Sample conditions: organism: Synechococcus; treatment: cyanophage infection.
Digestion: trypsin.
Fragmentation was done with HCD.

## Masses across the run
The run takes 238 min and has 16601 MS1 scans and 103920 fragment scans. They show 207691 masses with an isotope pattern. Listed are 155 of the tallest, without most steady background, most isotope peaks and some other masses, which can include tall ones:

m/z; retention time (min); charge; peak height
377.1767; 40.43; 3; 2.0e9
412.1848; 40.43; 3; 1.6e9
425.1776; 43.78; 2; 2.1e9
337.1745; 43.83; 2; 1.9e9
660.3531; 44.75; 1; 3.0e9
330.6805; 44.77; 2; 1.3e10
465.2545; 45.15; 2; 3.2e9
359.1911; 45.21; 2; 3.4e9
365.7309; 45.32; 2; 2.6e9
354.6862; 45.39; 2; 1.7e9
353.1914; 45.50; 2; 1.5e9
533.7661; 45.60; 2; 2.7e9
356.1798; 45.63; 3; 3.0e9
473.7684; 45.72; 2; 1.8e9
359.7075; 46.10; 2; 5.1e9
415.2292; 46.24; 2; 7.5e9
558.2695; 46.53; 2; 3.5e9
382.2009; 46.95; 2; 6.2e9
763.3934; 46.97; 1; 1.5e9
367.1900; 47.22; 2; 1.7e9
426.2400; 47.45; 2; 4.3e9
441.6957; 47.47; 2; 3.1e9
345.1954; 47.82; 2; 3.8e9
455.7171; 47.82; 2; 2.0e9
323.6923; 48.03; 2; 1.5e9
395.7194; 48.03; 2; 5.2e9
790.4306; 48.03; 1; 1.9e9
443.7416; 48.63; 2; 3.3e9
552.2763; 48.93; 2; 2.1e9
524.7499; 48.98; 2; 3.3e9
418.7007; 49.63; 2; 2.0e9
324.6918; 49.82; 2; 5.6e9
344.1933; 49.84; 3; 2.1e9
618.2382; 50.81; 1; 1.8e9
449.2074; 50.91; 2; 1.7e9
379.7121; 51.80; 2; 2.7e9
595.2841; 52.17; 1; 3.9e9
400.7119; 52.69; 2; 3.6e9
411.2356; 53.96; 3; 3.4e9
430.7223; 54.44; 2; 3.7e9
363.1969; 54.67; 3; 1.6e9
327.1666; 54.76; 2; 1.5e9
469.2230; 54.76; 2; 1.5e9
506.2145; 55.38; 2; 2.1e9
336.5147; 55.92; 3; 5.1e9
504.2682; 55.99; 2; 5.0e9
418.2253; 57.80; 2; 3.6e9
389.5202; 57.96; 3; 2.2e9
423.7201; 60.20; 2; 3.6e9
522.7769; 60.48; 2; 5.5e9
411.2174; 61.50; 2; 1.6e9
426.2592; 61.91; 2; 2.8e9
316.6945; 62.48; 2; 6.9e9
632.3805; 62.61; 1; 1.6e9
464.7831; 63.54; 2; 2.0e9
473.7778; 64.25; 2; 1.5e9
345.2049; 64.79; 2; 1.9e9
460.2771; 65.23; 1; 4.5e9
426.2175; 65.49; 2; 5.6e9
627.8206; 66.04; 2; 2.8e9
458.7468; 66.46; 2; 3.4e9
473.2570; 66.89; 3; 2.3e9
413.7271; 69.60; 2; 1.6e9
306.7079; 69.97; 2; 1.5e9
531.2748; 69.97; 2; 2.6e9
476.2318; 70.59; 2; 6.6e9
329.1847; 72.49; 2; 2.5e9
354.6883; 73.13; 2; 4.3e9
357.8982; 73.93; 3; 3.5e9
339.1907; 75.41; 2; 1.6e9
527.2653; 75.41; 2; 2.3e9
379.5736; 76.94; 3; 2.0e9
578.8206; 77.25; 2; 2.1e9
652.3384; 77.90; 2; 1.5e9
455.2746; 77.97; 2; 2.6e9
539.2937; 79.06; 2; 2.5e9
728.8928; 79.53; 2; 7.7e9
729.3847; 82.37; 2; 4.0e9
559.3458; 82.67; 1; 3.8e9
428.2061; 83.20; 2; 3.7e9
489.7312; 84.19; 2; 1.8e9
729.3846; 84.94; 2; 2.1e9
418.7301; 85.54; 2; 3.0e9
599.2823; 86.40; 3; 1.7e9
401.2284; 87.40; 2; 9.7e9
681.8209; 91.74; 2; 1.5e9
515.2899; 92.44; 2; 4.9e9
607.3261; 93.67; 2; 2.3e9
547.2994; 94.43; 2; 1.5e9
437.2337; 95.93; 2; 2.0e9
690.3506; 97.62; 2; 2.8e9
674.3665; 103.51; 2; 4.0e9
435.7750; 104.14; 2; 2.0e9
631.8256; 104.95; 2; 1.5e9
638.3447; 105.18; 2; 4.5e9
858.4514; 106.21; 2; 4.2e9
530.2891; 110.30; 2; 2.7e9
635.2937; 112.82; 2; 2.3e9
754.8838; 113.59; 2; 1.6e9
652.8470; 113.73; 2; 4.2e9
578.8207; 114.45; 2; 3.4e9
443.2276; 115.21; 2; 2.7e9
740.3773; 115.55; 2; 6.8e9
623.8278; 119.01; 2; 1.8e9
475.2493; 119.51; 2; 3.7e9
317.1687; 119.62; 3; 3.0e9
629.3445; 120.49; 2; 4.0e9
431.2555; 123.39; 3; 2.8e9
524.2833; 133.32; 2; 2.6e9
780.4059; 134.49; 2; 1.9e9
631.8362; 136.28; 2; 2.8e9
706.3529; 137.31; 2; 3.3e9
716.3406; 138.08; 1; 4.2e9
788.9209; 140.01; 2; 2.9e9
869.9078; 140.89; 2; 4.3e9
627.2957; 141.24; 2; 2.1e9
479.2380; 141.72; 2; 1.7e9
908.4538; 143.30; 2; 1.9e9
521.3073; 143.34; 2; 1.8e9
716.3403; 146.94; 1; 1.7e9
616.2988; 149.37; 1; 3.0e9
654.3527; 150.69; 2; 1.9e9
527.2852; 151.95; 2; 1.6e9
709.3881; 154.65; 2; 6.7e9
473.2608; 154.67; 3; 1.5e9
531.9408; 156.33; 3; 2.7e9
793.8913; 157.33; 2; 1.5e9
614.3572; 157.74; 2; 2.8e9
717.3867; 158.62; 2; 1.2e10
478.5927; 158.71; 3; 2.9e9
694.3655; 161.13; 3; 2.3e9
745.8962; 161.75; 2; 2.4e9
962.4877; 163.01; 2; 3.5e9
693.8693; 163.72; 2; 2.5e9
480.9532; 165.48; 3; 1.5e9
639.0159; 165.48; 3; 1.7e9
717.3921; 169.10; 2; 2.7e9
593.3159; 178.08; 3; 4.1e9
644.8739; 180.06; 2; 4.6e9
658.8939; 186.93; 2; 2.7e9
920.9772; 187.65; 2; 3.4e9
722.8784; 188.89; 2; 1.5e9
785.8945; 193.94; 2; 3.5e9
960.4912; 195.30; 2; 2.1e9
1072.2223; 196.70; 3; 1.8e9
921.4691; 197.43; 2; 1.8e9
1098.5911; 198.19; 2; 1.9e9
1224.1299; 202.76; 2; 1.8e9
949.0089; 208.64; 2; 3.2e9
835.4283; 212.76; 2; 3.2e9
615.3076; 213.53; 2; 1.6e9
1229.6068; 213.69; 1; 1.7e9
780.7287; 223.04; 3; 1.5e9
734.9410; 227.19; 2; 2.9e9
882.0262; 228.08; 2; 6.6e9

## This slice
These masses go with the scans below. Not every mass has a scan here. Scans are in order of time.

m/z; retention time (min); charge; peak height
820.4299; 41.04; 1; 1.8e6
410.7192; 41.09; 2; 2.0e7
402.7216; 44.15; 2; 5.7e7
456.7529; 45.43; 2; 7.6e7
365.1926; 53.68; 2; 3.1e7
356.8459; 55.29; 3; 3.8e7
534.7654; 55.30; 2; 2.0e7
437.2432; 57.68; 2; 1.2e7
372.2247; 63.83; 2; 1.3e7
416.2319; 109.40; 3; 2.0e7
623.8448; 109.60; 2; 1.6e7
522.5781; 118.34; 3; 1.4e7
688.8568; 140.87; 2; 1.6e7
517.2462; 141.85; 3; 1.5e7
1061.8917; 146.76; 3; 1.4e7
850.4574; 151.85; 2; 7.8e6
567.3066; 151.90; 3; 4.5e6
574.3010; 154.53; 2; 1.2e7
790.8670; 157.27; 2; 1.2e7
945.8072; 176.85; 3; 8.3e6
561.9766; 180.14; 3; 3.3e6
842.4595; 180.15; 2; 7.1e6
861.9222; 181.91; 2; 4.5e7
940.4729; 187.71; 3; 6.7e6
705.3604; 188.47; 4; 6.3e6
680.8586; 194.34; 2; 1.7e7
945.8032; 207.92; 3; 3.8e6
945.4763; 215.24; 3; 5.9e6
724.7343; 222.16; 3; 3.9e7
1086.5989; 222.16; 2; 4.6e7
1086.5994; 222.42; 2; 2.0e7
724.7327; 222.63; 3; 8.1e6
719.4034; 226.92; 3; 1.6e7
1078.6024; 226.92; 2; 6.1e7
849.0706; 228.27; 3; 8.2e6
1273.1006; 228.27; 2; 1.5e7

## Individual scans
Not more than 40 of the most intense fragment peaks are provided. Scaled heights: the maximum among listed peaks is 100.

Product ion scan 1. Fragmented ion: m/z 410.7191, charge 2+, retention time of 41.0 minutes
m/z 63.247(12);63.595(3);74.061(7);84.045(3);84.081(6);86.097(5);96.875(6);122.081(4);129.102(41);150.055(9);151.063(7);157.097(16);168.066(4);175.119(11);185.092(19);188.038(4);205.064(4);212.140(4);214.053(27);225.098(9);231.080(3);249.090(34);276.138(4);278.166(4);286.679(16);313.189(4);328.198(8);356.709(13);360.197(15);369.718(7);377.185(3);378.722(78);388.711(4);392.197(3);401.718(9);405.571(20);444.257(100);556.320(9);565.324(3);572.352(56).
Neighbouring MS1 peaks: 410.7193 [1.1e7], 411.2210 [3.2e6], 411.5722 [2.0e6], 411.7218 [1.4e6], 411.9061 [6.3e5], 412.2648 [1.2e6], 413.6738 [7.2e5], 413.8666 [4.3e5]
Matched peaks: {"175.12": "y1 +R", "444.26": "y4 +PTA", "572.35": "y5 +K", "286.68": "y5^2+", "360.20": "y6^2+ +M[Oxidation]", "249.09": "b2 +TM[Oxidation]", "377.19": "b3 +K", "278.17": "y5-NH3^2+", "328.20": "y6-CH4SO^2+", "185.09": "b2-CH4SO", "231.08": "b2-H2O", "313.19": "b3-CH4SO", "74.06": "a1", "378.72": "p-CH4SO^2+", "401.72": "p-H2O^2+", "276.14": "int(M[Oxidation]K)", "84.08": "imm. K-NH3"}
Best match: TM[Oxidation]KPTAR - 85%; something unlisted - 15%

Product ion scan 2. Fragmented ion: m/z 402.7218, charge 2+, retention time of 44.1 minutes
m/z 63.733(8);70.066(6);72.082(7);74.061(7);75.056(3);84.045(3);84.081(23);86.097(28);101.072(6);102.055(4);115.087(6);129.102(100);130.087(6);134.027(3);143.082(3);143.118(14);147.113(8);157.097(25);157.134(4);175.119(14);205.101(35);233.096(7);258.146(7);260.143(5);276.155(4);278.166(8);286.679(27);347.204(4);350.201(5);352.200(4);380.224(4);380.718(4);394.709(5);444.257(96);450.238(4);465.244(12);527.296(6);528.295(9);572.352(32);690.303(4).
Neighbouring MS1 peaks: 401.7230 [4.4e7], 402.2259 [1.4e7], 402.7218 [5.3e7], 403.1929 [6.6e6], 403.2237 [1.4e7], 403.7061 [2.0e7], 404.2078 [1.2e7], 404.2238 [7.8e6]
Relative to scan 1, the neutral mass is about 15.99 Da lighter. Recurring here: that scan's y1, y4, y5 and y5^2+. Moved by the same mass, divided by the ion's charge: that scan's b2 to 233.10, y6^2+ to 352.20.
Matched peaks: {"175.12": "y1 +R", "347.20": "y3 +TA", "444.26": "y4 +P", "572.35": "y5 +K", "286.68": "y5^2+", "352.20": "y6^2+ +M", "233.10": "b2 +TM", "278.17": "y5-NH3^2+", "74.06": "a1", "205.10": "a2", "260.14": "int(MK)", "70.07": "imm. P", "84.08": "imm. K-NH3"}
Best match: TMKPTAR - 90%

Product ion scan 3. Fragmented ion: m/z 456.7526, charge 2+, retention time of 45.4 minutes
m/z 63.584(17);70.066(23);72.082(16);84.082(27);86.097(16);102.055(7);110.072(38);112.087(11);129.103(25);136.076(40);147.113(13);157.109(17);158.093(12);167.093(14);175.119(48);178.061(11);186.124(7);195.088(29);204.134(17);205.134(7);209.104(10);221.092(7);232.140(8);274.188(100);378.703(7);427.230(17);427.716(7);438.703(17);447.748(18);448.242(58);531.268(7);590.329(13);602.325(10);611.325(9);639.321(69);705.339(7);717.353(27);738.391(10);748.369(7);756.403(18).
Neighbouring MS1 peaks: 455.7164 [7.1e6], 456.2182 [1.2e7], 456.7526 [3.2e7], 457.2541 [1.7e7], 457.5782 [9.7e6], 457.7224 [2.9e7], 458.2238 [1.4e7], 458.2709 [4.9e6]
Matched peaks: {"175.12": "y1 +R", "274.19": "y2 +V", "756.40": "y7", "378.70": "y7^2+", "639.32": "b6", "738.39": "b7 +V", "157.11": "y1-H2O", "158.09": "y1-NH3", "611.33": "a6", "447.75": "p-H2O^2+", "448.24": "p-NH3^2+", "70.07": "imm. P", "72.08": "imm. V", "102.06": "imm. E", "112.09": "imm. R-NH3"}
Best match: RPNAAEVR - 40%; RPGTGAPTR - 10%; something unlisted - 50%

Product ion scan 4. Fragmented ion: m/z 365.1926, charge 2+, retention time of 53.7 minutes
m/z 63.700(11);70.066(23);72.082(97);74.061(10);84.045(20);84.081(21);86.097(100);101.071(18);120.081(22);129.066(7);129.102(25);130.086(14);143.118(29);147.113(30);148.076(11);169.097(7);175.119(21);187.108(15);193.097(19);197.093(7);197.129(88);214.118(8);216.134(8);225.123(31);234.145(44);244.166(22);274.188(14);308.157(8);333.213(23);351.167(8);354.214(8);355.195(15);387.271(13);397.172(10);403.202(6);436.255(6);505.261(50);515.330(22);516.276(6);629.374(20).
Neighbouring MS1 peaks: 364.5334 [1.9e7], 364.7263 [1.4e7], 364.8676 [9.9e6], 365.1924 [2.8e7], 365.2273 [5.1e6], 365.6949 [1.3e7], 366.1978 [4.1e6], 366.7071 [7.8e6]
Matched peaks: {"147.11": "y1 +K", "505.26": "y5", "225.12": "b2 +[Gln->pyro-Glu]-QL", "129.10": "y1-H2O", "130.09": "y1-NH3", "187.11": "y2-NH3", "308.16": "b3-H2O", "84.05": "a1", "197.13": "a2", "74.06": "imm. T", "84.08": "imm. K-NH3", "86.10": "imm. L/I", "101.07": "imm. Q"}
Best match: [Gln->pyro-Glu]-QLTEAGK - 75%; something unlisted - 25%

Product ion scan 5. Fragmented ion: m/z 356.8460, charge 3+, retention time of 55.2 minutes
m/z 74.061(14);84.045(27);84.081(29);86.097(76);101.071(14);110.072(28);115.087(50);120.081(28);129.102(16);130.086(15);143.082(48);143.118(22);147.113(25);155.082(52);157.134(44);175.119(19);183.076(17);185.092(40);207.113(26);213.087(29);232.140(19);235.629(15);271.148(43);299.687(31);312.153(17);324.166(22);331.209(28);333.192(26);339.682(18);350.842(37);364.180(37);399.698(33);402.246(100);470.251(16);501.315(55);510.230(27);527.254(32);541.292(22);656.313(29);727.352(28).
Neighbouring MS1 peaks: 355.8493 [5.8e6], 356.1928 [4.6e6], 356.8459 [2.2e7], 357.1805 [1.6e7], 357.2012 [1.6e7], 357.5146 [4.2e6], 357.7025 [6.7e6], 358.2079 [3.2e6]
Matched peaks: {"147.11": "y1 +K", "74.06": "y1^2+", "333.19": "y2 +W", "470.25": "y3 +H", "235.63": "y3^2+", "541.29": "y4 +A", "271.15": "y4^2+", "656.31": "y5 +D", "727.35": "y6 +A", "364.18": "y6^2+", "399.70": "y7^2+ +A", "129.10": "y1-H2O", "130.09": "y1-NH3", "183.08": "b2-NH3", "324.17": "b4-H2O", "510.23": "b6-H2O", "101.07": "a1", "350.84": "p-H2O^3+", "84.05": "imm. Q-NH3", "84.08": "imm. K-NH3", "110.07": "imm. H"}
Best match: QAAAADAHWK - 99%
Likely interfering peptide: DPVAVGR (2+), giving y1 175.12, b2 213.09, y2 232.14, b3 312.15, y3 331.21, y4 402.25, y5 501.32

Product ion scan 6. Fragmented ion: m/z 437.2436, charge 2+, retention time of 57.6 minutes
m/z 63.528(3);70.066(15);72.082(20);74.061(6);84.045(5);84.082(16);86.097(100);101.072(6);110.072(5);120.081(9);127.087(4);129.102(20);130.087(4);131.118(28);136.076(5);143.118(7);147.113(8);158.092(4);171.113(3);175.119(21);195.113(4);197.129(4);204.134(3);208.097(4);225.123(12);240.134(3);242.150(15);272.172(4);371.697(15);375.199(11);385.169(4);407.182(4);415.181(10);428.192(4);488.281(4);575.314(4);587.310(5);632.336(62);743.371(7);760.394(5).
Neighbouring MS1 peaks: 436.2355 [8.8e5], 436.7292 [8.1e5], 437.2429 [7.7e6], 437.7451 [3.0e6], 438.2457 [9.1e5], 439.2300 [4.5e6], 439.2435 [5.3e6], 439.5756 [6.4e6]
Matched peaks: {"175.12": "y1 +R", "375.20": "y3 +AE", "488.28": "y4 +I", "575.31": "y5 +S", "632.34": "y6 +G", "760.39": "y7 +Q", "242.15": "b2 +LQ", "158.09": "y1-NH3", "743.37": "y7-NH3", "371.70": "y7-H2O^2+", "225.12": "b2-NH3", "84.05": "imm. E-H2O", "86.10": "imm. L/I", "101.07": "imm. Q"}
Best match: LQGSIAER - 99%

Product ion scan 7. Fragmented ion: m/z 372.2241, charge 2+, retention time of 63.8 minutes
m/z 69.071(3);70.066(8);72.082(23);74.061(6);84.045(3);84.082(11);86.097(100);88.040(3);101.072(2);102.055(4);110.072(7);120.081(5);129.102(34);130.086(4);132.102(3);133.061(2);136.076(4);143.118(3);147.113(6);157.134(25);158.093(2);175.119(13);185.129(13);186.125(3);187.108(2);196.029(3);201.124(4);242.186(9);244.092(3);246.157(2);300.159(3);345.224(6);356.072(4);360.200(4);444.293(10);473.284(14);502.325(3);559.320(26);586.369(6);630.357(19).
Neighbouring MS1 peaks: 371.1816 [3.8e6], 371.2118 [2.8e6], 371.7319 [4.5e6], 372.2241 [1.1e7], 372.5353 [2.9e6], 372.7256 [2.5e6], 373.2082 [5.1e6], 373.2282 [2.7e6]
Matched peaks: {"175.12": "y1 +R", "246.16": "y2 +A", "345.22": "y3 +V", "444.29": "y4 +V", "559.32": "y5 +D", "630.36": "y6 +A", "185.13": "b2 +IA", "300.16": "b3 +D", "158.09": "y1-NH3", "157.13": "a2", "72.08": "imm. V", "86.10": "imm. L/I", "88.04": "imm. D"}
Best match: IADVVAR - 99%

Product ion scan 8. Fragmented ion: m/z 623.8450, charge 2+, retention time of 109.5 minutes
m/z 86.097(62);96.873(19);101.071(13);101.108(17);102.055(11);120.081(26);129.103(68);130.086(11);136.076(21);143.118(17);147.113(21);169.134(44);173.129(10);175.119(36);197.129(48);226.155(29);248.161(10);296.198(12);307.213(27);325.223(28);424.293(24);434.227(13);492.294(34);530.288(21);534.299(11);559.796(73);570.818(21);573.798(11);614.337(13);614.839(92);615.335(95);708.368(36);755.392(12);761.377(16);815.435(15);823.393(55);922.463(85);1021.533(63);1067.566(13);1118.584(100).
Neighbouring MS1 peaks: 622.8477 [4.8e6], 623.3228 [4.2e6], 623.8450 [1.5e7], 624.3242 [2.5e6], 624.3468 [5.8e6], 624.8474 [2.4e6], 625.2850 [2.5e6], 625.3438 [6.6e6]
Matched peaks: {"175.12": "y1 +R", "492.29": "y4 +VFA", "708.37": "y6 +TD", "823.39": "y7 +D", "922.46": "y8 +V", "1021.53": "y9 +V", "1118.58": "y10 +P", "559.80": "y10^2+", "226.16": "b2 +KP", "325.22": "b3 +V", "424.29": "b4 +V", "755.39": "b7 +DTD", "307.21": "b3-H2O", "101.11": "a1", "614.84": "p-H2O^2+", "615.34": "p-NH3^2+", "169.13": "int(PV-CO)", "197.13": "int(PV)", "296.20": "int(PVV)", "120.08": "imm. F"}
Best match: KPVVDTDVFAR - 99%

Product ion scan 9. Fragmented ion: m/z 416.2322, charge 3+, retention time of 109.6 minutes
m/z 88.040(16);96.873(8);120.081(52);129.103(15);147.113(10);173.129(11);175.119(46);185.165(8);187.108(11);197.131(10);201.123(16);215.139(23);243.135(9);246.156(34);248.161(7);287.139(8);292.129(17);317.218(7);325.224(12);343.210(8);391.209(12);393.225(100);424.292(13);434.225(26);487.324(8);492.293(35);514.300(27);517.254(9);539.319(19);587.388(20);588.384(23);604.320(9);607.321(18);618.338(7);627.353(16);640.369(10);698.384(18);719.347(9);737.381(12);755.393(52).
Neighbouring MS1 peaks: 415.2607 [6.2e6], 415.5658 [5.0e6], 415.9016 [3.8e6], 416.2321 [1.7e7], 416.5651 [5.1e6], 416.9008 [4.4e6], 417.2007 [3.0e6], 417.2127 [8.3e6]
Same neutral mass as scan 8, in a different charge state and at about the same time. Recurring here: scan 8's b3, b4, b7, y1 and y4.
Matched peaks: {"175.12": "y1 +R", "246.16": "y2 +A", "393.23": "y3 +F", "492.29": "y4 +V", "607.32": "y5 +D", "325.22": "b3 +KPV", "424.29": "b4 +V", "539.32": "b5 +D", "640.37": "b6 +T", "755.39": "b7 +D", "737.38": "b7-H2O", "88.04": "imm. D", "120.08": "imm. F"}
Best match: KPVVDTDVFAR - 99%

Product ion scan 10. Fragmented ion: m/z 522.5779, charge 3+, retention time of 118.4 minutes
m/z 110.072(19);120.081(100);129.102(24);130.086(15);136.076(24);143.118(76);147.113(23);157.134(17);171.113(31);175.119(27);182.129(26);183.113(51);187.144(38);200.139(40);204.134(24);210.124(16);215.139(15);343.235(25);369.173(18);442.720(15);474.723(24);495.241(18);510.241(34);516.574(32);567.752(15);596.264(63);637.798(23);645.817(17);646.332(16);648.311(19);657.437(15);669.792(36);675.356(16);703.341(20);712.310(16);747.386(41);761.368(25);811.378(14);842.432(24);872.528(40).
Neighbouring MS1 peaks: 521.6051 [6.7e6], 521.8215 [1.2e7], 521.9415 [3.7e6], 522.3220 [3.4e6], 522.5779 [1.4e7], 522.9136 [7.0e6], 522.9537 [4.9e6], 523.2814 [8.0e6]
Matched peaks: {"175.12": "y1 +R", "712.31": "y5", "811.38": "y6 +V", "474.72": "y7^2+ +H", "510.24": "y8^2+ +A", "567.75": "y9^2+ +N[Deamidated]", "596.26": "y10^2+ +G", "648.31": "y5-CH4SO", "442.72": "y7-CH4SO^2+", "210.12": "b2-H2O", "369.17": "b7-H2O^2+", "200.14": "a2", "516.57": "p-H2O^3+", "110.07": "imm. H", "120.08": "imm. F"}
Best match: QVFGN[Deamidated]AHVM[Oxidation]NFER - 99%

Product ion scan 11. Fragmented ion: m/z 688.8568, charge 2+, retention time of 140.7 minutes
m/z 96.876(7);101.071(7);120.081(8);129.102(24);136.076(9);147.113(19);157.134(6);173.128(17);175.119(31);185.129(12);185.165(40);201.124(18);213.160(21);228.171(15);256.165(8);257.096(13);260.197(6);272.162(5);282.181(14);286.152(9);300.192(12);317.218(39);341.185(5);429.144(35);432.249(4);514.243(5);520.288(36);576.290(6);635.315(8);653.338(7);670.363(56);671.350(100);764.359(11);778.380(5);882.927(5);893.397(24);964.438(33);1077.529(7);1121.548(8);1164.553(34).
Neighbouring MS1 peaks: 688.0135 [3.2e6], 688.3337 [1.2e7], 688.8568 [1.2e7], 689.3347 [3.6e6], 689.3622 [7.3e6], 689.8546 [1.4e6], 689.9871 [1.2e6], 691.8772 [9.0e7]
Matched peaks: {"175.12": "y1 +R", "576.29": "y5", "185.13": "b2 +LA", "157.13": "a2", "101.07": "imm. Q"}
Best match: LAVEQM[Oxidation]LGALC[Carbamidomethyl]R - 90%

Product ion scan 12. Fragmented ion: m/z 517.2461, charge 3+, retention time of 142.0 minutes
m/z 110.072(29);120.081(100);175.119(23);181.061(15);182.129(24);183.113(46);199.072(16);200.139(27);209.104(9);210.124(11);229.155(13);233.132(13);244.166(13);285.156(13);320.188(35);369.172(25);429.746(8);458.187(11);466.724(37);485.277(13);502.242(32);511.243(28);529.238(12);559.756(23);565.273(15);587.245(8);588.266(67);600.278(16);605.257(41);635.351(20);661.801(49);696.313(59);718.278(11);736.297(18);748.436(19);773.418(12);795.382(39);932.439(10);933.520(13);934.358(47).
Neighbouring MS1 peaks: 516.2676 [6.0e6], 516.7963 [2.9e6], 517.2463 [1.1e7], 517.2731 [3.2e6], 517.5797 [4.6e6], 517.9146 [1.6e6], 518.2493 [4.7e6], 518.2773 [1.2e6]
Relative to scan 10, the neutral mass is about 16.00 Da lighter. Recurring here: that scan's y1. Moved by the same mass, divided by the ion's charge: scan 10's y5 to 696.31, y6 to 795.38, y7^2+ to 466.72, y8^2+ to 502.24, y9^2+ to 559.76.
Matched peaks: {"175.12": "y1 +R", "565.27": "y4 +NFE", "696.31": "y5 +M", "795.38": "y6 +V", "932.44": "y7 +H", "466.72": "y7^2+", "502.24": "y8^2+ +A", "559.76": "y9^2+ +N[Deamidated]", "588.27": "y10^2+ +G", "661.80": "y11^2+ +F", "210.12": "b2-H2O", "529.24": "b5-H2O", "600.28": "b6-H2O", "369.17": "b7-H2O^2+", "200.14": "a2", "511.24": "p-H2O^3+", "209.10": "int(AH)", "110.07": "imm. H", "120.08": "imm. F"}
Best match: QVFGN[Deamidated]AHVMNFER - 99%

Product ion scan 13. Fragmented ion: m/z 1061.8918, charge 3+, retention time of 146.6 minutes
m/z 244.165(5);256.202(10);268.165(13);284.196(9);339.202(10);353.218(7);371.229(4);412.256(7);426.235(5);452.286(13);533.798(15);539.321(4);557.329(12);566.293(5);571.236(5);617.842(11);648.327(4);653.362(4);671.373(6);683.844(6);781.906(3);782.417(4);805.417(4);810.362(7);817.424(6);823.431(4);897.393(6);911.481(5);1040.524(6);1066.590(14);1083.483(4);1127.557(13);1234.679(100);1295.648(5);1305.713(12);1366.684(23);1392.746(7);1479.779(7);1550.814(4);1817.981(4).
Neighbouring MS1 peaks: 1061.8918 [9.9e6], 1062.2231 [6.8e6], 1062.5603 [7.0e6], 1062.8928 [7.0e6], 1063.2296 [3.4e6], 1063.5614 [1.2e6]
Matched peaks: {"244.17": "y2 +PK", "412.26": "y4 +PA", "671.37": "y7 +TSA", "1066.59": "y11", "533.80": "y11^2+", "1234.68": "y13 +PA", "617.84": "y13^2+", "1305.71": "y14 +A", "653.36": "y14^2+", "1392.75": "y15 +S", "1479.78": "y16 +S", "1550.81": "y17 +A", "1817.98": "y20 +PVA", "284.20": "b2 +[Carbamidomethyl]-IL", "371.23": "b3 +S", "557.33": "b5 +VS", "911.48": "b9", "1040.52": "b10 +E", "1127.56": "b11 +S", "1295.65": "b13 +PA", "1366.68": "b14 +A", "353.22": "b3-H2O", "452.29": "b4-H2O", "539.32": "b5-H2O", "256.20": "a2", "268.17": "int(APV)", "339.20": "int(AAPV)", "426.24": "int(PVAAS)", "571.24": "int(PAGEES)"}
Best match: [Carbamidomethyl]-ILSVSPAGEESPAAPVAASSAPAPQAVTSAPAPK - 70%; something unlisted - 30%

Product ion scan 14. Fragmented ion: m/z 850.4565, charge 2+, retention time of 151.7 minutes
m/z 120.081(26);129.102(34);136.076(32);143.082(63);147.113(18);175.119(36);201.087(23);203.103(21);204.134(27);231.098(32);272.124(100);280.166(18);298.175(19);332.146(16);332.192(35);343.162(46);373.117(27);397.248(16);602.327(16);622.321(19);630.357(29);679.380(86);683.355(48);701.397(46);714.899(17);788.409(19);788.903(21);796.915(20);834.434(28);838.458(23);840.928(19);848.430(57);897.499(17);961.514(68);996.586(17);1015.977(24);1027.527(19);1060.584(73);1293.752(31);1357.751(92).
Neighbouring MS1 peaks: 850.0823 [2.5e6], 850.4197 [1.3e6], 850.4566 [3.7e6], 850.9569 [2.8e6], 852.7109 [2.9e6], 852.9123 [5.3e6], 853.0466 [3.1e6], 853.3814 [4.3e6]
Matched peaks: {"147.11": "y1 +K", "204.13": "y2 +G", "332.19": "y4 +GA", "630.36": "y7 +GLQ", "701.40": "y8 +A", "848.43": "y9 +M[Oxidation]", "961.51": "y10 +L", "1060.58": "y11 +V", "1357.75": "y14 +PTV", "679.38": "y14^2+", "714.90": "y15^2+ +A", "143.08": "b2 +AA", "272.12": "b3 +E", "343.16": "b4 +A", "129.10": "y1-H2O", "996.59": "y11-CH4SO", "1293.75": "y14-CH4SO", "622.32": "b7-H2O", "201.09": "int(AE)", "280.17": "int(PTV-H2O)", "298.18": "int(PTV)", "397.25": "int(PTVV)"}
Best match: AAEAPTVVLM[Oxidation]AGLQGAGK - 99%

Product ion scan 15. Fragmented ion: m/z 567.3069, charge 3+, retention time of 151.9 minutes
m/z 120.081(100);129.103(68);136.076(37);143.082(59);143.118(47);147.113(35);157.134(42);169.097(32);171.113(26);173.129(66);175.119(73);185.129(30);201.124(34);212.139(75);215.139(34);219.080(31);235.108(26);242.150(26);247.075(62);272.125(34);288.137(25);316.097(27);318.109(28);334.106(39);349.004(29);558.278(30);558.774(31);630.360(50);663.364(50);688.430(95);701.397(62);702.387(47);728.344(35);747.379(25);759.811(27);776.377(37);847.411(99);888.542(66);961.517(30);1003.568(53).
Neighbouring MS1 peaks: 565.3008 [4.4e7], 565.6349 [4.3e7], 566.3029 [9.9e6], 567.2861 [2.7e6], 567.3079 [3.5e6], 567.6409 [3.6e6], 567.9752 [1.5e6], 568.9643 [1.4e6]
The same neutral mass as scan 14, at another charge and at about the same time. The peaks in common include scan 14's b2, b3, y1, y7, y8 and y10.
Matched peaks: {"147.11": "y1 +K", "630.36": "y7", "701.40": "y8 +A", "961.52": "y10 +LM[Oxidation]", "143.08": "b2 +AA", "272.13": "b3 +E", "129.10": "y1-H2O"}
Best match: AAEAPTVVLM[Oxidation]AGLQGAGK - 90%

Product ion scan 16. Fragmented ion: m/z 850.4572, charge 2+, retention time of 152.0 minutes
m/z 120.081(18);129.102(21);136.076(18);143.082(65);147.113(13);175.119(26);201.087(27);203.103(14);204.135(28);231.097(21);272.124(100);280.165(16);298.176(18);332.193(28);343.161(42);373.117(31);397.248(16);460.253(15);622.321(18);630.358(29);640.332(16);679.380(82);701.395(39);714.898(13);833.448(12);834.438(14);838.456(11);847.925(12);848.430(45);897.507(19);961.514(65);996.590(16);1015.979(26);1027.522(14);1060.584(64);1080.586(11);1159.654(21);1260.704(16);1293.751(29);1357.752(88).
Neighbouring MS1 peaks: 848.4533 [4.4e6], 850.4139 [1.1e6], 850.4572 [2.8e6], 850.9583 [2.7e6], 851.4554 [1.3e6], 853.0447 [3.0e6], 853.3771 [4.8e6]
The same neutral mass as scan 15, in a different charge state and at about the same time. Recurring here: scan 15's b2, b3, y1, y7, y8 and y10.
Matched peaks: {"147.11": "y1 +K", "204.14": "y2 +G", "332.19": "y4 +GA", "460.25": "y5 +Q", "630.36": "y7 +GL", "701.40": "y8 +A", "848.43": "y9 +M[Oxidation]", "961.51": "y10 +L", "1060.58": "y11 +V", "1159.65": "y12 +V", "1260.70": "y13 +T", "1357.75": "y14 +P", "679.38": "y14^2+", "714.90": "y15^2+ +A", "143.08": "b2 +AA", "272.12": "b3 +E", "343.16": "b4 +A", "640.33": "b7 +PTV", "129.10": "y1-H2O", "996.59": "y11-CH4SO", "1293.75": "y14-CH4SO", "622.32": "b7-H2O", "201.09": "int(AE)", "280.17": "int(PTV-H2O)", "298.18": "int(PTV)", "397.25": "int(PTVV)"}
Best match: AAEAPTVVLM[Oxidation]AGLQGAGK - 99%

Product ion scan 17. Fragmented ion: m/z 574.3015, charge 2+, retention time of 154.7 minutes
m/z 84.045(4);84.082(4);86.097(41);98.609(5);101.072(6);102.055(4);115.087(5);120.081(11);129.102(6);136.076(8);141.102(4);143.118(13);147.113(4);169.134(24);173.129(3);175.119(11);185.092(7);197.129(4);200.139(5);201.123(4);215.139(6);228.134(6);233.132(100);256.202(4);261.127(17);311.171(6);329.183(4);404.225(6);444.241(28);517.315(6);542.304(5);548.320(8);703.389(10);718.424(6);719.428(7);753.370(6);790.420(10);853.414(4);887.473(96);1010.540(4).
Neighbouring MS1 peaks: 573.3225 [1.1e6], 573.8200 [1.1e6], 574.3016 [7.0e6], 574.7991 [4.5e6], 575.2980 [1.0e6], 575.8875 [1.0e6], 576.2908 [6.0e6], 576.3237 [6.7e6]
Matched peaks: {"175.12": "y1 +R", "404.23": "y3 +TQ", "703.39": "y5 +WL", "790.42": "y6 +S", "887.47": "y7 +P", "444.24": "y7^2+", "261.13": "b2 +M[Oxidation]L", "197.13": "b2-CH4SO", "233.13": "a2", "542.30": "p-CH4SO^2+", "185.09": "int(PS)", "215.14": "int(LT)", "84.05": "imm. Q-NH3", "86.10": "imm. L/I", "101.07": "imm. Q"}
Best match: M[Oxidation]LPSWLTQR - 99%

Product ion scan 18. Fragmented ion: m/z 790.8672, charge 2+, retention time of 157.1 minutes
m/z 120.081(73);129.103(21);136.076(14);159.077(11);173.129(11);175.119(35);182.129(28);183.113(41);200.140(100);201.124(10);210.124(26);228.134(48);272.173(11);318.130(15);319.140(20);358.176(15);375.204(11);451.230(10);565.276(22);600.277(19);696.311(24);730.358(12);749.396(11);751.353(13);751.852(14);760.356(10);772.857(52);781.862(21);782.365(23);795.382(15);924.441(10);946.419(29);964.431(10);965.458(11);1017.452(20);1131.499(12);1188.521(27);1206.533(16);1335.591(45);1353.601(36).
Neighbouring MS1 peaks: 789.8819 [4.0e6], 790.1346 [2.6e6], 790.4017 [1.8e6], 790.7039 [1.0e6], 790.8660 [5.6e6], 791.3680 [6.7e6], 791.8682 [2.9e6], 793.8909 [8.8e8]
Matched peaks: -
Best match: unidentified

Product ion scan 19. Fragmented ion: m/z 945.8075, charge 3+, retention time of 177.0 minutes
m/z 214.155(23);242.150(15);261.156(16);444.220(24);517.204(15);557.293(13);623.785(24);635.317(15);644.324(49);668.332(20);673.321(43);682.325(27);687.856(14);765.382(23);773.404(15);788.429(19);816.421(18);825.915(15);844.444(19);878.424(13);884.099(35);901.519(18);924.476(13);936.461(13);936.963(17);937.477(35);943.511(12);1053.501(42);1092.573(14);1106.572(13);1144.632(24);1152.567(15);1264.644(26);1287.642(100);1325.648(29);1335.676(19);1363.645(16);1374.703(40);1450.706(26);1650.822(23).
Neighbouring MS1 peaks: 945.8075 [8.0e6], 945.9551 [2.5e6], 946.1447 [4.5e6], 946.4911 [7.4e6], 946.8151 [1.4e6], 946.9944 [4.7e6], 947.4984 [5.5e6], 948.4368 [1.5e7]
Matched peaks: {"261.16": "y2 +NK", "1287.64": "y10", "644.32": "y10^2+", "1325.65": "y23^2+", "884.10": "y23^3+", "635.32": "y10-H2O^2+", "765.38": "b15-H2O^2+", "878.42": "b17-NH3^2+"}
Best match: AIPNTHLVM[Oxidation]HGSSSVPQEWLEMINK selected as M+1 - 45%; something unlisted - 55%

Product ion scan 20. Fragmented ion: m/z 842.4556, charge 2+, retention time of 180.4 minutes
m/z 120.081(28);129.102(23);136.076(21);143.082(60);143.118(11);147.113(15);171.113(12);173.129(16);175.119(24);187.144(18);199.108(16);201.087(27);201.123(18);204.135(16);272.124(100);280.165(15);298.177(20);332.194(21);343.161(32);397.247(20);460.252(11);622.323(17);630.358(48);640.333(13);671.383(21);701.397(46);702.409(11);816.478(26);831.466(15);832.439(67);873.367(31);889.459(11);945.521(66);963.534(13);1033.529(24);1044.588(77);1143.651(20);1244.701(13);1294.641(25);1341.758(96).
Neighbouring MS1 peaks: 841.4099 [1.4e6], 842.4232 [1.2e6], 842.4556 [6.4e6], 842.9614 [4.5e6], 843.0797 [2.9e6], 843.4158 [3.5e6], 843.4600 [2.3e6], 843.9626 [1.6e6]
Against scan 14, this peptide measures about 16.00 Da lighter. The peaks in common include that scan's b2, b3, b4, y1, y2, y4, y7 and y8. Moved by the same mass, divided by the ion's charge: that scan's y9 to 832.44, y10 to 945.52, y11 to 1044.59, y14 to 1341.76, y14^2+ to 671.38.
Matched peaks: {"147.11": "y1 +K", "204.14": "y2 +G", "332.19": "y4 +GA", "460.25": "y5 +Q", "630.36": "y7 +GL", "701.40": "y8 +A", "832.44": "y9 +M", "945.52": "y10 +L", "1044.59": "y11 +V", "1143.65": "y12 +V", "1244.70": "y13 +T", "1341.76": "y14 +P", "671.38": "y14^2+", "143.08": "b2 +AA", "272.12": "b3 +E", "343.16": "b4 +A", "640.33": "b7 +PTV", "129.10": "y1-H2O", "622.32": "b7-H2O", "143.12": "int(GL-CO)", "171.11": "int(GL)", "173.13": "int(TV-CO)", "199.11": "int(PT)", "201.09": "int(AE)", "201.12": "int(TV)", "280.17": "int(PTV-H2O)", "298.18": "int(PTV)", "397.25": "int(PTVV)"}
Best match: AAEAPTVVLMAGLQGAGK - 90%

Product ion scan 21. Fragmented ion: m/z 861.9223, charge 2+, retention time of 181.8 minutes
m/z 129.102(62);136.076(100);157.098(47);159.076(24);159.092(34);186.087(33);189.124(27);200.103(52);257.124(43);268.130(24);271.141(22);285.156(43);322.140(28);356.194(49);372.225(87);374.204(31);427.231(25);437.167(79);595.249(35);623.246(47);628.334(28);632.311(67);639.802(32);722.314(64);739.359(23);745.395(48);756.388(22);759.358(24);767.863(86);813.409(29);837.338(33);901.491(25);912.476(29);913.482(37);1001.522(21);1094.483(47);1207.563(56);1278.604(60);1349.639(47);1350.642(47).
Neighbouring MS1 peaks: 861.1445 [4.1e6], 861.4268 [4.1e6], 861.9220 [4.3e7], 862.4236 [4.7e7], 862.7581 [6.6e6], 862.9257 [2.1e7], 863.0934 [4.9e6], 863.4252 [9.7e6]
Matched peaks: {"189.12": "y2 +VA", "374.20": "y4 +QG", "1001.52": "y10", "159.08": "b2 +TG", "322.14": "b3 +Y", "437.17": "b4 +D", "623.25": "b5 +W", "722.31": "b6 +V", "837.34": "b7 +D", "1094.48": "b9 +KE", "1207.56": "b10 +L", "1278.60": "b11 +A", "639.80": "b11^2+", "1349.64": "b12 +A", "739.36": "b13^2+ +Q", "767.86": "b14^2+ +G", "356.19": "y4-H2O", "595.25": "a5", "129.10": "int(GV-CO)", "157.10": "int(GV)", "186.09": "int(QG)", "200.10": "int(AQ)", "257.12": "int(AQG)", "271.14": "int(AAQ)", "285.16": "int(QGV)", "136.08": "imm. Y", "159.09": "imm. W", "1350.64": "b12 M+1"}
Best match: TGYDWVDKELAAQGVA - 99%

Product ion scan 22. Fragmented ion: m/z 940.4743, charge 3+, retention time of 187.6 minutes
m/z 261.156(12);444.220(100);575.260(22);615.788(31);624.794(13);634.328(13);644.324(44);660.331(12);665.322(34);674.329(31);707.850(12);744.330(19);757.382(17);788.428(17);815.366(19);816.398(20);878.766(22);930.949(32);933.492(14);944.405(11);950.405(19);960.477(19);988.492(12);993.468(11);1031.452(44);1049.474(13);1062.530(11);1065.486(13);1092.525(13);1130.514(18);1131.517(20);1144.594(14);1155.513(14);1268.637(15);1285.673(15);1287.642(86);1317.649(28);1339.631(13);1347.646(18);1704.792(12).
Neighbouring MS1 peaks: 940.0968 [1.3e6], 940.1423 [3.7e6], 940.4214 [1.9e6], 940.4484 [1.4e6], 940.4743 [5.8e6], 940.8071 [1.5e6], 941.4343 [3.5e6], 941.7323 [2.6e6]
Matched peaks: {"261.16": "y2 +NK", "933.49": "y7", "1062.53": "y8 +E", "1287.64": "y10 +PQ", "644.32": "y10^2+", "1317.65": "y23^2+", "878.77": "y23^3+", "634.33": "b6", "707.85": "b14-H2O^2+", "757.38": "b15-H2O^2+"}
Best match: AIPNTHLVMHGSSSVPQEWLEMINK selected as M+1 - 90%

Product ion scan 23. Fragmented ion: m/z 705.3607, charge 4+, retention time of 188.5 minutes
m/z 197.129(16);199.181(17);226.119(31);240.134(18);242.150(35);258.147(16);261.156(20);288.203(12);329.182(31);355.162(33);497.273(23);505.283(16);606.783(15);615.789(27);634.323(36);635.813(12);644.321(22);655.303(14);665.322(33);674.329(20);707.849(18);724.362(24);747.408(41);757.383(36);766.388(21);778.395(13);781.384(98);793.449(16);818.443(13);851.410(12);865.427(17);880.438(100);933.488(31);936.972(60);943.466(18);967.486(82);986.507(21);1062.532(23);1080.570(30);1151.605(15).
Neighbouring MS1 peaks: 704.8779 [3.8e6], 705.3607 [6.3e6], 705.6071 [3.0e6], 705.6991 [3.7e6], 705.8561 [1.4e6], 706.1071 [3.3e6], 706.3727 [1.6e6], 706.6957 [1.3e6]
Matched peaks: {"261.16": "y2 +NK", "505.28": "y4 +MI", "933.49": "y7 +WLE", "1062.53": "y8 +E", "644.32": "y10^2+ +PQ", "497.27": "b5", "747.41": "b7 +HL", "766.39": "b15^2+", "943.47": "b18^2+ +PQE", "635.81": "y10-NH3^2+", "707.85": "b14-H2O^2+", "757.38": "b15-H2O^2+", "355.16": "int(PQE)"}
Best match: AIPNTHLVMHGSSSVPQEWLEMINK - 90%

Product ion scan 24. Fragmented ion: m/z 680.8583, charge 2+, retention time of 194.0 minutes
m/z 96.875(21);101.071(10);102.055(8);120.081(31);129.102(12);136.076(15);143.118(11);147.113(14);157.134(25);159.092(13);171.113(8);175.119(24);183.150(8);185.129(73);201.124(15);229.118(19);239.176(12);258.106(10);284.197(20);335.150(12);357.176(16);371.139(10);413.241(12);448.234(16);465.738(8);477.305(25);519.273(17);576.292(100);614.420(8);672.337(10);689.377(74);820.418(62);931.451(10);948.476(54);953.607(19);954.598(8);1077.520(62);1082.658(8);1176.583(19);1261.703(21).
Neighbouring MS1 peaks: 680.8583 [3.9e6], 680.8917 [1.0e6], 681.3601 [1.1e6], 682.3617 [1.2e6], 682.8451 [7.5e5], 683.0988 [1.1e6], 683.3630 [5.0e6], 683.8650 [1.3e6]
Compared with scan 11, the neutral mass is about 16.00 Da lighter. Recurring here: scan 11's b2, y1 and y5.
Matched peaks: {"175.12": "y1 +R", "335.15": "y2 +C[Carbamidomethyl]", "448.23": "y3 +L", "519.27": "y4 +A", "576.29": "y5 +G", "689.38": "y6 +L", "820.42": "y7 +M", "948.48": "y8 +Q", "1077.52": "y9 +E", "1176.58": "y10 +V", "185.13": "b2 +LA", "284.20": "b3 +V", "413.24": "b4 +E", "672.34": "b6 +QM", "931.45": "y8-NH3", "157.13": "a2", "143.12": "int(AV-CO)", "171.11": "int(AV)", "201.12": "int(VE-CO)", "229.12": "int(VE)", "258.11": "int(EQ)", "357.18": "int(VEQ)", "101.07": "imm. Q", "102.06": "imm. E"}
Best match: LAVEQMLGALC[Carbamidomethyl]R - 99%

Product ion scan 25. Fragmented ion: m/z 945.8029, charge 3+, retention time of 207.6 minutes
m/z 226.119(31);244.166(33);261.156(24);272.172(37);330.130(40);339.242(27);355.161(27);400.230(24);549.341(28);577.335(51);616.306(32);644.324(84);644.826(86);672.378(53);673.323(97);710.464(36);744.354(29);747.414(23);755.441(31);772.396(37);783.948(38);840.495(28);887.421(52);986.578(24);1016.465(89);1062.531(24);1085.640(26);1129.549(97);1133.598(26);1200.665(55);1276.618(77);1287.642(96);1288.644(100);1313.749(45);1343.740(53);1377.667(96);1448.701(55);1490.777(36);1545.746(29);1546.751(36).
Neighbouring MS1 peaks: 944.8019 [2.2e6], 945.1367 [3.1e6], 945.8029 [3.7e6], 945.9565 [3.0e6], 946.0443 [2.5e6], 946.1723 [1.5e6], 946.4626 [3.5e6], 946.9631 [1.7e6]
Matched peaks: {"261.16": "y2 +NK", "1062.53": "y8", "1287.64": "y10 +PQ", "644.32": "y10^2+", "747.41": "b7", "1448.70": "b14", "644.83": "y10^2+ M+1", "1288.64": "y10 M+1"}
Best match: AIPNTHLVM[Oxidation]HGSSSVPQEWLEMINK selected as M+1 - 45%; AIPN[Deamidated]THLVM[Oxidation]HGSSSVPQEWLEMINK - 5%; something unlisted - 50%

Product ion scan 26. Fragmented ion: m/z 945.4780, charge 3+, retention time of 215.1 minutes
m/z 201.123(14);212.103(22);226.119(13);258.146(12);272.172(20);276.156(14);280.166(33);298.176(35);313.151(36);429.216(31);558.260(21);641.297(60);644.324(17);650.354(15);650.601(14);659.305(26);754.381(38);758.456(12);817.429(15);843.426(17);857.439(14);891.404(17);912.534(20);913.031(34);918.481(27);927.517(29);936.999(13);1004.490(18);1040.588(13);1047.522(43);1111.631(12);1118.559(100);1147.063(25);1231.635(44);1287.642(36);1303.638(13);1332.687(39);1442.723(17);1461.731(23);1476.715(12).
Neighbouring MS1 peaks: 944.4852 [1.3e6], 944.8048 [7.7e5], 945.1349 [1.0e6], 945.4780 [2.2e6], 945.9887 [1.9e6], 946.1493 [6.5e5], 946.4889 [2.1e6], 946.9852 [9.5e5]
Matched peaks: -
Best match: none found

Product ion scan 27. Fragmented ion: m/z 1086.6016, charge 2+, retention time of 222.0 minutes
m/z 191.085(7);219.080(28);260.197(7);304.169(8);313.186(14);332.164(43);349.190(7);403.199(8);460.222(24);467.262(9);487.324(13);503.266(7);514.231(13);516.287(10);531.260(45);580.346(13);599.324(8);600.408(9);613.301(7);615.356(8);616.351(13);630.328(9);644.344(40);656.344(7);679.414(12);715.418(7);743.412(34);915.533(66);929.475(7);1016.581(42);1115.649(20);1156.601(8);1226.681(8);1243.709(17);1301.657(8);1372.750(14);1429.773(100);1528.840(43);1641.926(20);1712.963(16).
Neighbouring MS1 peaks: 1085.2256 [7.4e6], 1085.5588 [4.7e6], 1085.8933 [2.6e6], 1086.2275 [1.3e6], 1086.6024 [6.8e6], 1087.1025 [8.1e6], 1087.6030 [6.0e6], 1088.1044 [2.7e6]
Matched peaks: {"260.20": "y2 +LK", "487.32": "y4 +NL", "600.41": "y5 +L", "915.53": "y8 +PSM", "1016.58": "y9 +T", "1115.65": "y10 +V", "1243.71": "y11 +Q", "1372.75": "y12 +E", "1429.77": "y13 +G", "1528.84": "y14 +V", "1641.93": "y15 +L", "1712.96": "y16 +A", "219.08": "b2 +M[Oxidation]A", "332.16": "b3 +L", "460.22": "b4 +Q", "531.26": "b5 +A", "644.34": "b6 +L", "743.41": "b7 +V", "929.48": "b9 +GE", "1156.60": "b11 +QV", "1226.68": "y11-NH3", "467.26": "b5-CH4SO", "514.23": "b5-NH3", "580.35": "b6-CH4SO", "679.41": "b7-CH4SO", "191.09": "a2", "304.17": "a3", "503.27": "a5", "616.35": "a6", "715.42": "a7", "313.19": "int(ALQ)", "656.34": "int(PSMLNL)"}
Best match: M[Oxidation]ALQALVGEQVTPSMLNLLK - 90%

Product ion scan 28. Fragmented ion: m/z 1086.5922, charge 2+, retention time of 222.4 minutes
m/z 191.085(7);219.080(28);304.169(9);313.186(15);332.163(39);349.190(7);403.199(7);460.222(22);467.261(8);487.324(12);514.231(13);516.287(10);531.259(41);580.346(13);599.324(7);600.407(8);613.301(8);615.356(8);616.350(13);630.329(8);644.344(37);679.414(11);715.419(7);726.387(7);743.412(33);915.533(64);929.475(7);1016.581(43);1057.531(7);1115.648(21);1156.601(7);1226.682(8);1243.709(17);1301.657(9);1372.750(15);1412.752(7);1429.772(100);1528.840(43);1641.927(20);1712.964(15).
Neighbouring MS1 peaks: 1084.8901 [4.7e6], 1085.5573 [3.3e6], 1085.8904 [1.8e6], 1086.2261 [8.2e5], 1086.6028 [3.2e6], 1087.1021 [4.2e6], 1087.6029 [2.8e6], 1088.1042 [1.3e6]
Same precursor as scan 27 and at about the same time. The peaks in common include scan 27's y9, y10, y11, y12, y13, y14, y15 and y16.
Matched peaks: {"487.32": "y4", "600.41": "y5 +L", "915.53": "y8 +PSM", "1016.58": "y9 +T", "1115.65": "y10 +V", "1243.71": "y11 +Q", "1372.75": "y12 +E", "1429.77": "y13 +G", "1528.84": "y14 +V", "1641.93": "y15 +L", "1712.96": "y16 +A", "219.08": "b2 +M[Oxidation]A", "332.16": "b3 +L", "460.22": "b4 +Q", "531.26": "b5 +A", "644.34": "b6 +L", "743.41": "b7 +V", "929.48": "b9 +GE", "1057.53": "b10 +Q", "1156.60": "b11 +V", "1226.68": "y11-NH3", "1412.75": "y13-NH3", "467.26": "b5-CH4SO", "514.23": "b5-NH3", "580.35": "b6-CH4SO", "679.41": "b7-CH4SO", "726.39": "b7-NH3", "191.09": "a2", "304.17": "a3", "616.35": "a6", "715.42": "a7", "313.19": "int(ALQ)"}
Best match: M[Oxidation]ALQALVGEQVTPSMLNLLK - 99%

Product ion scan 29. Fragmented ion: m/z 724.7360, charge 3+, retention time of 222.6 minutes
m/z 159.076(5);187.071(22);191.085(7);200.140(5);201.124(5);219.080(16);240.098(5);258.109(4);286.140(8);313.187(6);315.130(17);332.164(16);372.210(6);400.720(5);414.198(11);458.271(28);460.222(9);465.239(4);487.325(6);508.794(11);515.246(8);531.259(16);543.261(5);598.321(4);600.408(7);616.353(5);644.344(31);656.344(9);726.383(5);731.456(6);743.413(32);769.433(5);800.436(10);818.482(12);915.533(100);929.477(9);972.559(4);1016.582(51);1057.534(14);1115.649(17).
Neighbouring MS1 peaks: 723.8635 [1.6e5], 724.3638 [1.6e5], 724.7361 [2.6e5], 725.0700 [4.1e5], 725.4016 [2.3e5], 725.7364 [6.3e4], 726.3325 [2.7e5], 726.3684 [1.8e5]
The same neutral mass as scan 27, in a different charge state. Shared peaks include scan 27's b6, b7, b9, y4, y5, y8, y9 and y10.
Matched peaks: {"487.33": "y4", "600.41": "y5 +L", "731.46": "y6 +M", "818.48": "y7 +S", "915.53": "y8 +P", "458.27": "y8^2+", "1016.58": "y9 +T", "508.79": "y9^2+", "1115.65": "y10 +V", "219.08": "b2 +M[Oxidation]A", "332.16": "b3 +L", "460.22": "b4 +Q", "531.26": "b5 +A", "644.34": "b6 +L", "743.41": "b7 +V", "800.44": "b8 +G", "929.48": "b9 +E", "1057.53": "b10 +Q", "726.38": "b7-NH3", "191.09": "a2", "616.35": "a6", "159.08": "int(GE-CO)", "187.07": "int(GE)", "201.12": "int(VT)", "240.10": "int(EQ-H2O)", "258.11": "int(EQ)", "286.14": "int(VGE)", "313.19": "int(ALQ)", "315.13": "int(GEQ)", "414.20": "int(VGEQ)", "543.26": "int(PSMLN)", "656.34": "int(PSMLNL)"}
Best match: M[Oxidation]ALQALVGEQVTPSMLNLLK - 90%

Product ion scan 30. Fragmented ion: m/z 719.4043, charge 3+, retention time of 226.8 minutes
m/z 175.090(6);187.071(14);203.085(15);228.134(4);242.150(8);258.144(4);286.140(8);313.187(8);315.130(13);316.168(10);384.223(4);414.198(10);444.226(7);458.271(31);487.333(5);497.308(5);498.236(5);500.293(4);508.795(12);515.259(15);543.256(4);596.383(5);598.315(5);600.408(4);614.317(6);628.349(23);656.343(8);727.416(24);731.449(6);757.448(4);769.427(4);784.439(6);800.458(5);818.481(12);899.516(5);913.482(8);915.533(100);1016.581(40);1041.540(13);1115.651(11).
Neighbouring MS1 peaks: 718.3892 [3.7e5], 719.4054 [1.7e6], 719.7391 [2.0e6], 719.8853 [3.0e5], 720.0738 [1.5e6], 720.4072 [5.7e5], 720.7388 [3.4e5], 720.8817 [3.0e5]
Against scan 28, this peptide measures about 15.98 Da lighter. Recurring here: scan 28's y5, y8, y9 and y10. Moved by the same mass: scan 28's b6 to 628.35, b7 to 727.42, b9 to 913.48, b10 to 1041.54.
Matched peaks: {"600.41": "y5", "731.45": "y6 +M", "818.48": "y7 +S", "915.53": "y8 +P", "458.27": "y8^2+", "1016.58": "y9 +T", "508.80": "y9^2+", "1115.65": "y10 +V", "203.09": "b2 +MA", "316.17": "b3 +L", "444.23": "b4 +Q", "628.35": "b6 +AL", "727.42": "b7 +V", "784.44": "b8 +G", "913.48": "b9 +E", "1041.54": "b10 +Q", "498.24": "b5-NH3", "175.09": "a2", "187.07": "int(GE)", "228.13": "int(QV)", "242.15": "int(LQ)", "286.14": "int(VGE)", "313.19": "int(ALQ)", "315.13": "int(GEQ)", "384.22": "int(ALQA)", "414.20": "int(VGEQ)", "543.26": "int(PSMLN)", "656.34": "int(PSMLNL)"}
Best match: MALQALVGEQVTPSMLNLLK - 90%

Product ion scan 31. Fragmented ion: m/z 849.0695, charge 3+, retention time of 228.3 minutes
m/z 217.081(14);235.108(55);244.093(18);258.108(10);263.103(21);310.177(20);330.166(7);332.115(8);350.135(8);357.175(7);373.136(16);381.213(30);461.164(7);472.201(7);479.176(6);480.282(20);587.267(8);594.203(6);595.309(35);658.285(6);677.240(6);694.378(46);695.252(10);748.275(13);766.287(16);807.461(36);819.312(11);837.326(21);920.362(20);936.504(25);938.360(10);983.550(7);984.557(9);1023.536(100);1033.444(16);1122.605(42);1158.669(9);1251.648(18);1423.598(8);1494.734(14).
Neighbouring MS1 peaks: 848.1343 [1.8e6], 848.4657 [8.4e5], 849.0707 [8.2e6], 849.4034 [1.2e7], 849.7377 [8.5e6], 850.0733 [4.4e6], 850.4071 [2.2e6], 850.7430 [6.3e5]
Matched peaks: {"310.18": "y2 +YK", "381.21": "y3 +A", "480.28": "y4 +V", "595.31": "y5 +D", "694.38": "y6 +V", "807.46": "y7 +L", "936.50": "y8 +E", "1023.54": "y9 +S", "1122.61": "y10 +V", "1251.65": "y11 +E", "1494.73": "y13 +DQ", "263.10": "b2 +DF", "350.14": "b3 +S", "479.18": "b4 +E", "594.20": "b5 +D", "695.25": "b6 +T", "766.29": "b7 +A", "837.33": "b8 +A", "1423.60": "b13", "461.16": "b4-H2O", "677.24": "b6-H2O", "748.28": "b7-H2O", "819.31": "b8-H2O", "920.36": "b9-H2O", "1033.44": "b10-H2O", "235.11": "a2", "217.08": "int(SE)", "244.09": "int(DQ)", "258.11": "int(QE)", "330.17": "int(TID)", "357.18": "int(IDQ)", "373.14": "int(DQE)", "472.20": "int(DQEV)"}
Best match: DFSEDTAATIDQEVSELVDVAYK - 99%

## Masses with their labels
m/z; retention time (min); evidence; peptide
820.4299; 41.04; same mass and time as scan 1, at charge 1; TM[Oxidation]KPTAR
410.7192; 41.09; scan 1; TM[Oxidation]KPTAR
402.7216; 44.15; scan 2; TMKPTAR
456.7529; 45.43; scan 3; RPNAAEVR (only a guess)
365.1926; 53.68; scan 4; [Gln->pyro-Glu]-QLTEAGK (uncertain)
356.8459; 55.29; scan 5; QAAAADAHWK
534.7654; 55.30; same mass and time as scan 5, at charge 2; QAAAADAHWK
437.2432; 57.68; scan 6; LQGSIAER
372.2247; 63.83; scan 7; IADVVAR
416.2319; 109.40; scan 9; KPVVDTDVFAR
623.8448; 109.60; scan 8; KPVVDTDVFAR
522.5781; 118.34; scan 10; QVFGN[Deamidated]AHVM[Oxidation]NFER
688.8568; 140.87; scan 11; LAVEQM[Oxidation]LGALC[Carbamidomethyl]R
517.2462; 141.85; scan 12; QVFGN[Deamidated]AHVMNFER
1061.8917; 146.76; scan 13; [Carbamidomethyl]-ILSVSPAGEESPAAPVAASSAPAPQAVTSAPAPK (uncertain)
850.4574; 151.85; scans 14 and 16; AAEAPTVVLM[Oxidation]AGLQGAGK
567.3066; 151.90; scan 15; AAEAPTVVLM[Oxidation]AGLQGAGK
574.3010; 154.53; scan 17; M[Oxidation]LPSWLTQR
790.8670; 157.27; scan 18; unassigned
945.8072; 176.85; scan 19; AIPNTHLVM[Oxidation]HGSSSVPQEWLEMINK selected as M+1 (only a guess)
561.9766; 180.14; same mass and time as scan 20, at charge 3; AAEAPTVVLMAGLQGAGK
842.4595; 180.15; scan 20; AAEAPTVVLMAGLQGAGK
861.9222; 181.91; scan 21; TGYDWVDKELAAQGVA
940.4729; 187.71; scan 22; AIPNTHLVMHGSSSVPQEWLEMINK selected as M+1
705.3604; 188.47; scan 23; AIPNTHLVMHGSSSVPQEWLEMINK
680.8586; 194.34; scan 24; LAVEQMLGALC[Carbamidomethyl]R
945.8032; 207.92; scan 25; AIPNTHLVM[Oxidation]HGSSSVPQEWLEMINK selected as M+1 (only a guess)
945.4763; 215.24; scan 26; unassigned
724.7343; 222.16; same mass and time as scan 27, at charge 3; M[Oxidation]ALQALVGEQVTPSMLNLLK
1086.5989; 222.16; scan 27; M[Oxidation]ALQALVGEQVTPSMLNLLK
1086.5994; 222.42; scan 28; M[Oxidation]ALQALVGEQVTPSMLNLLK
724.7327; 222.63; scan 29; M[Oxidation]ALQALVGEQVTPSMLNLLK
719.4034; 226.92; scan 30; MALQALVGEQVTPSMLNLLK
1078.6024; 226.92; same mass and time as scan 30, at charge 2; MALQALVGEQVTPSMLNLLK
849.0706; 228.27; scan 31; DFSEDTAATIDQEVSELVDVAYK
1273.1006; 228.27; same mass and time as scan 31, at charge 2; DFSEDTAATIDQEVSELVDVAYK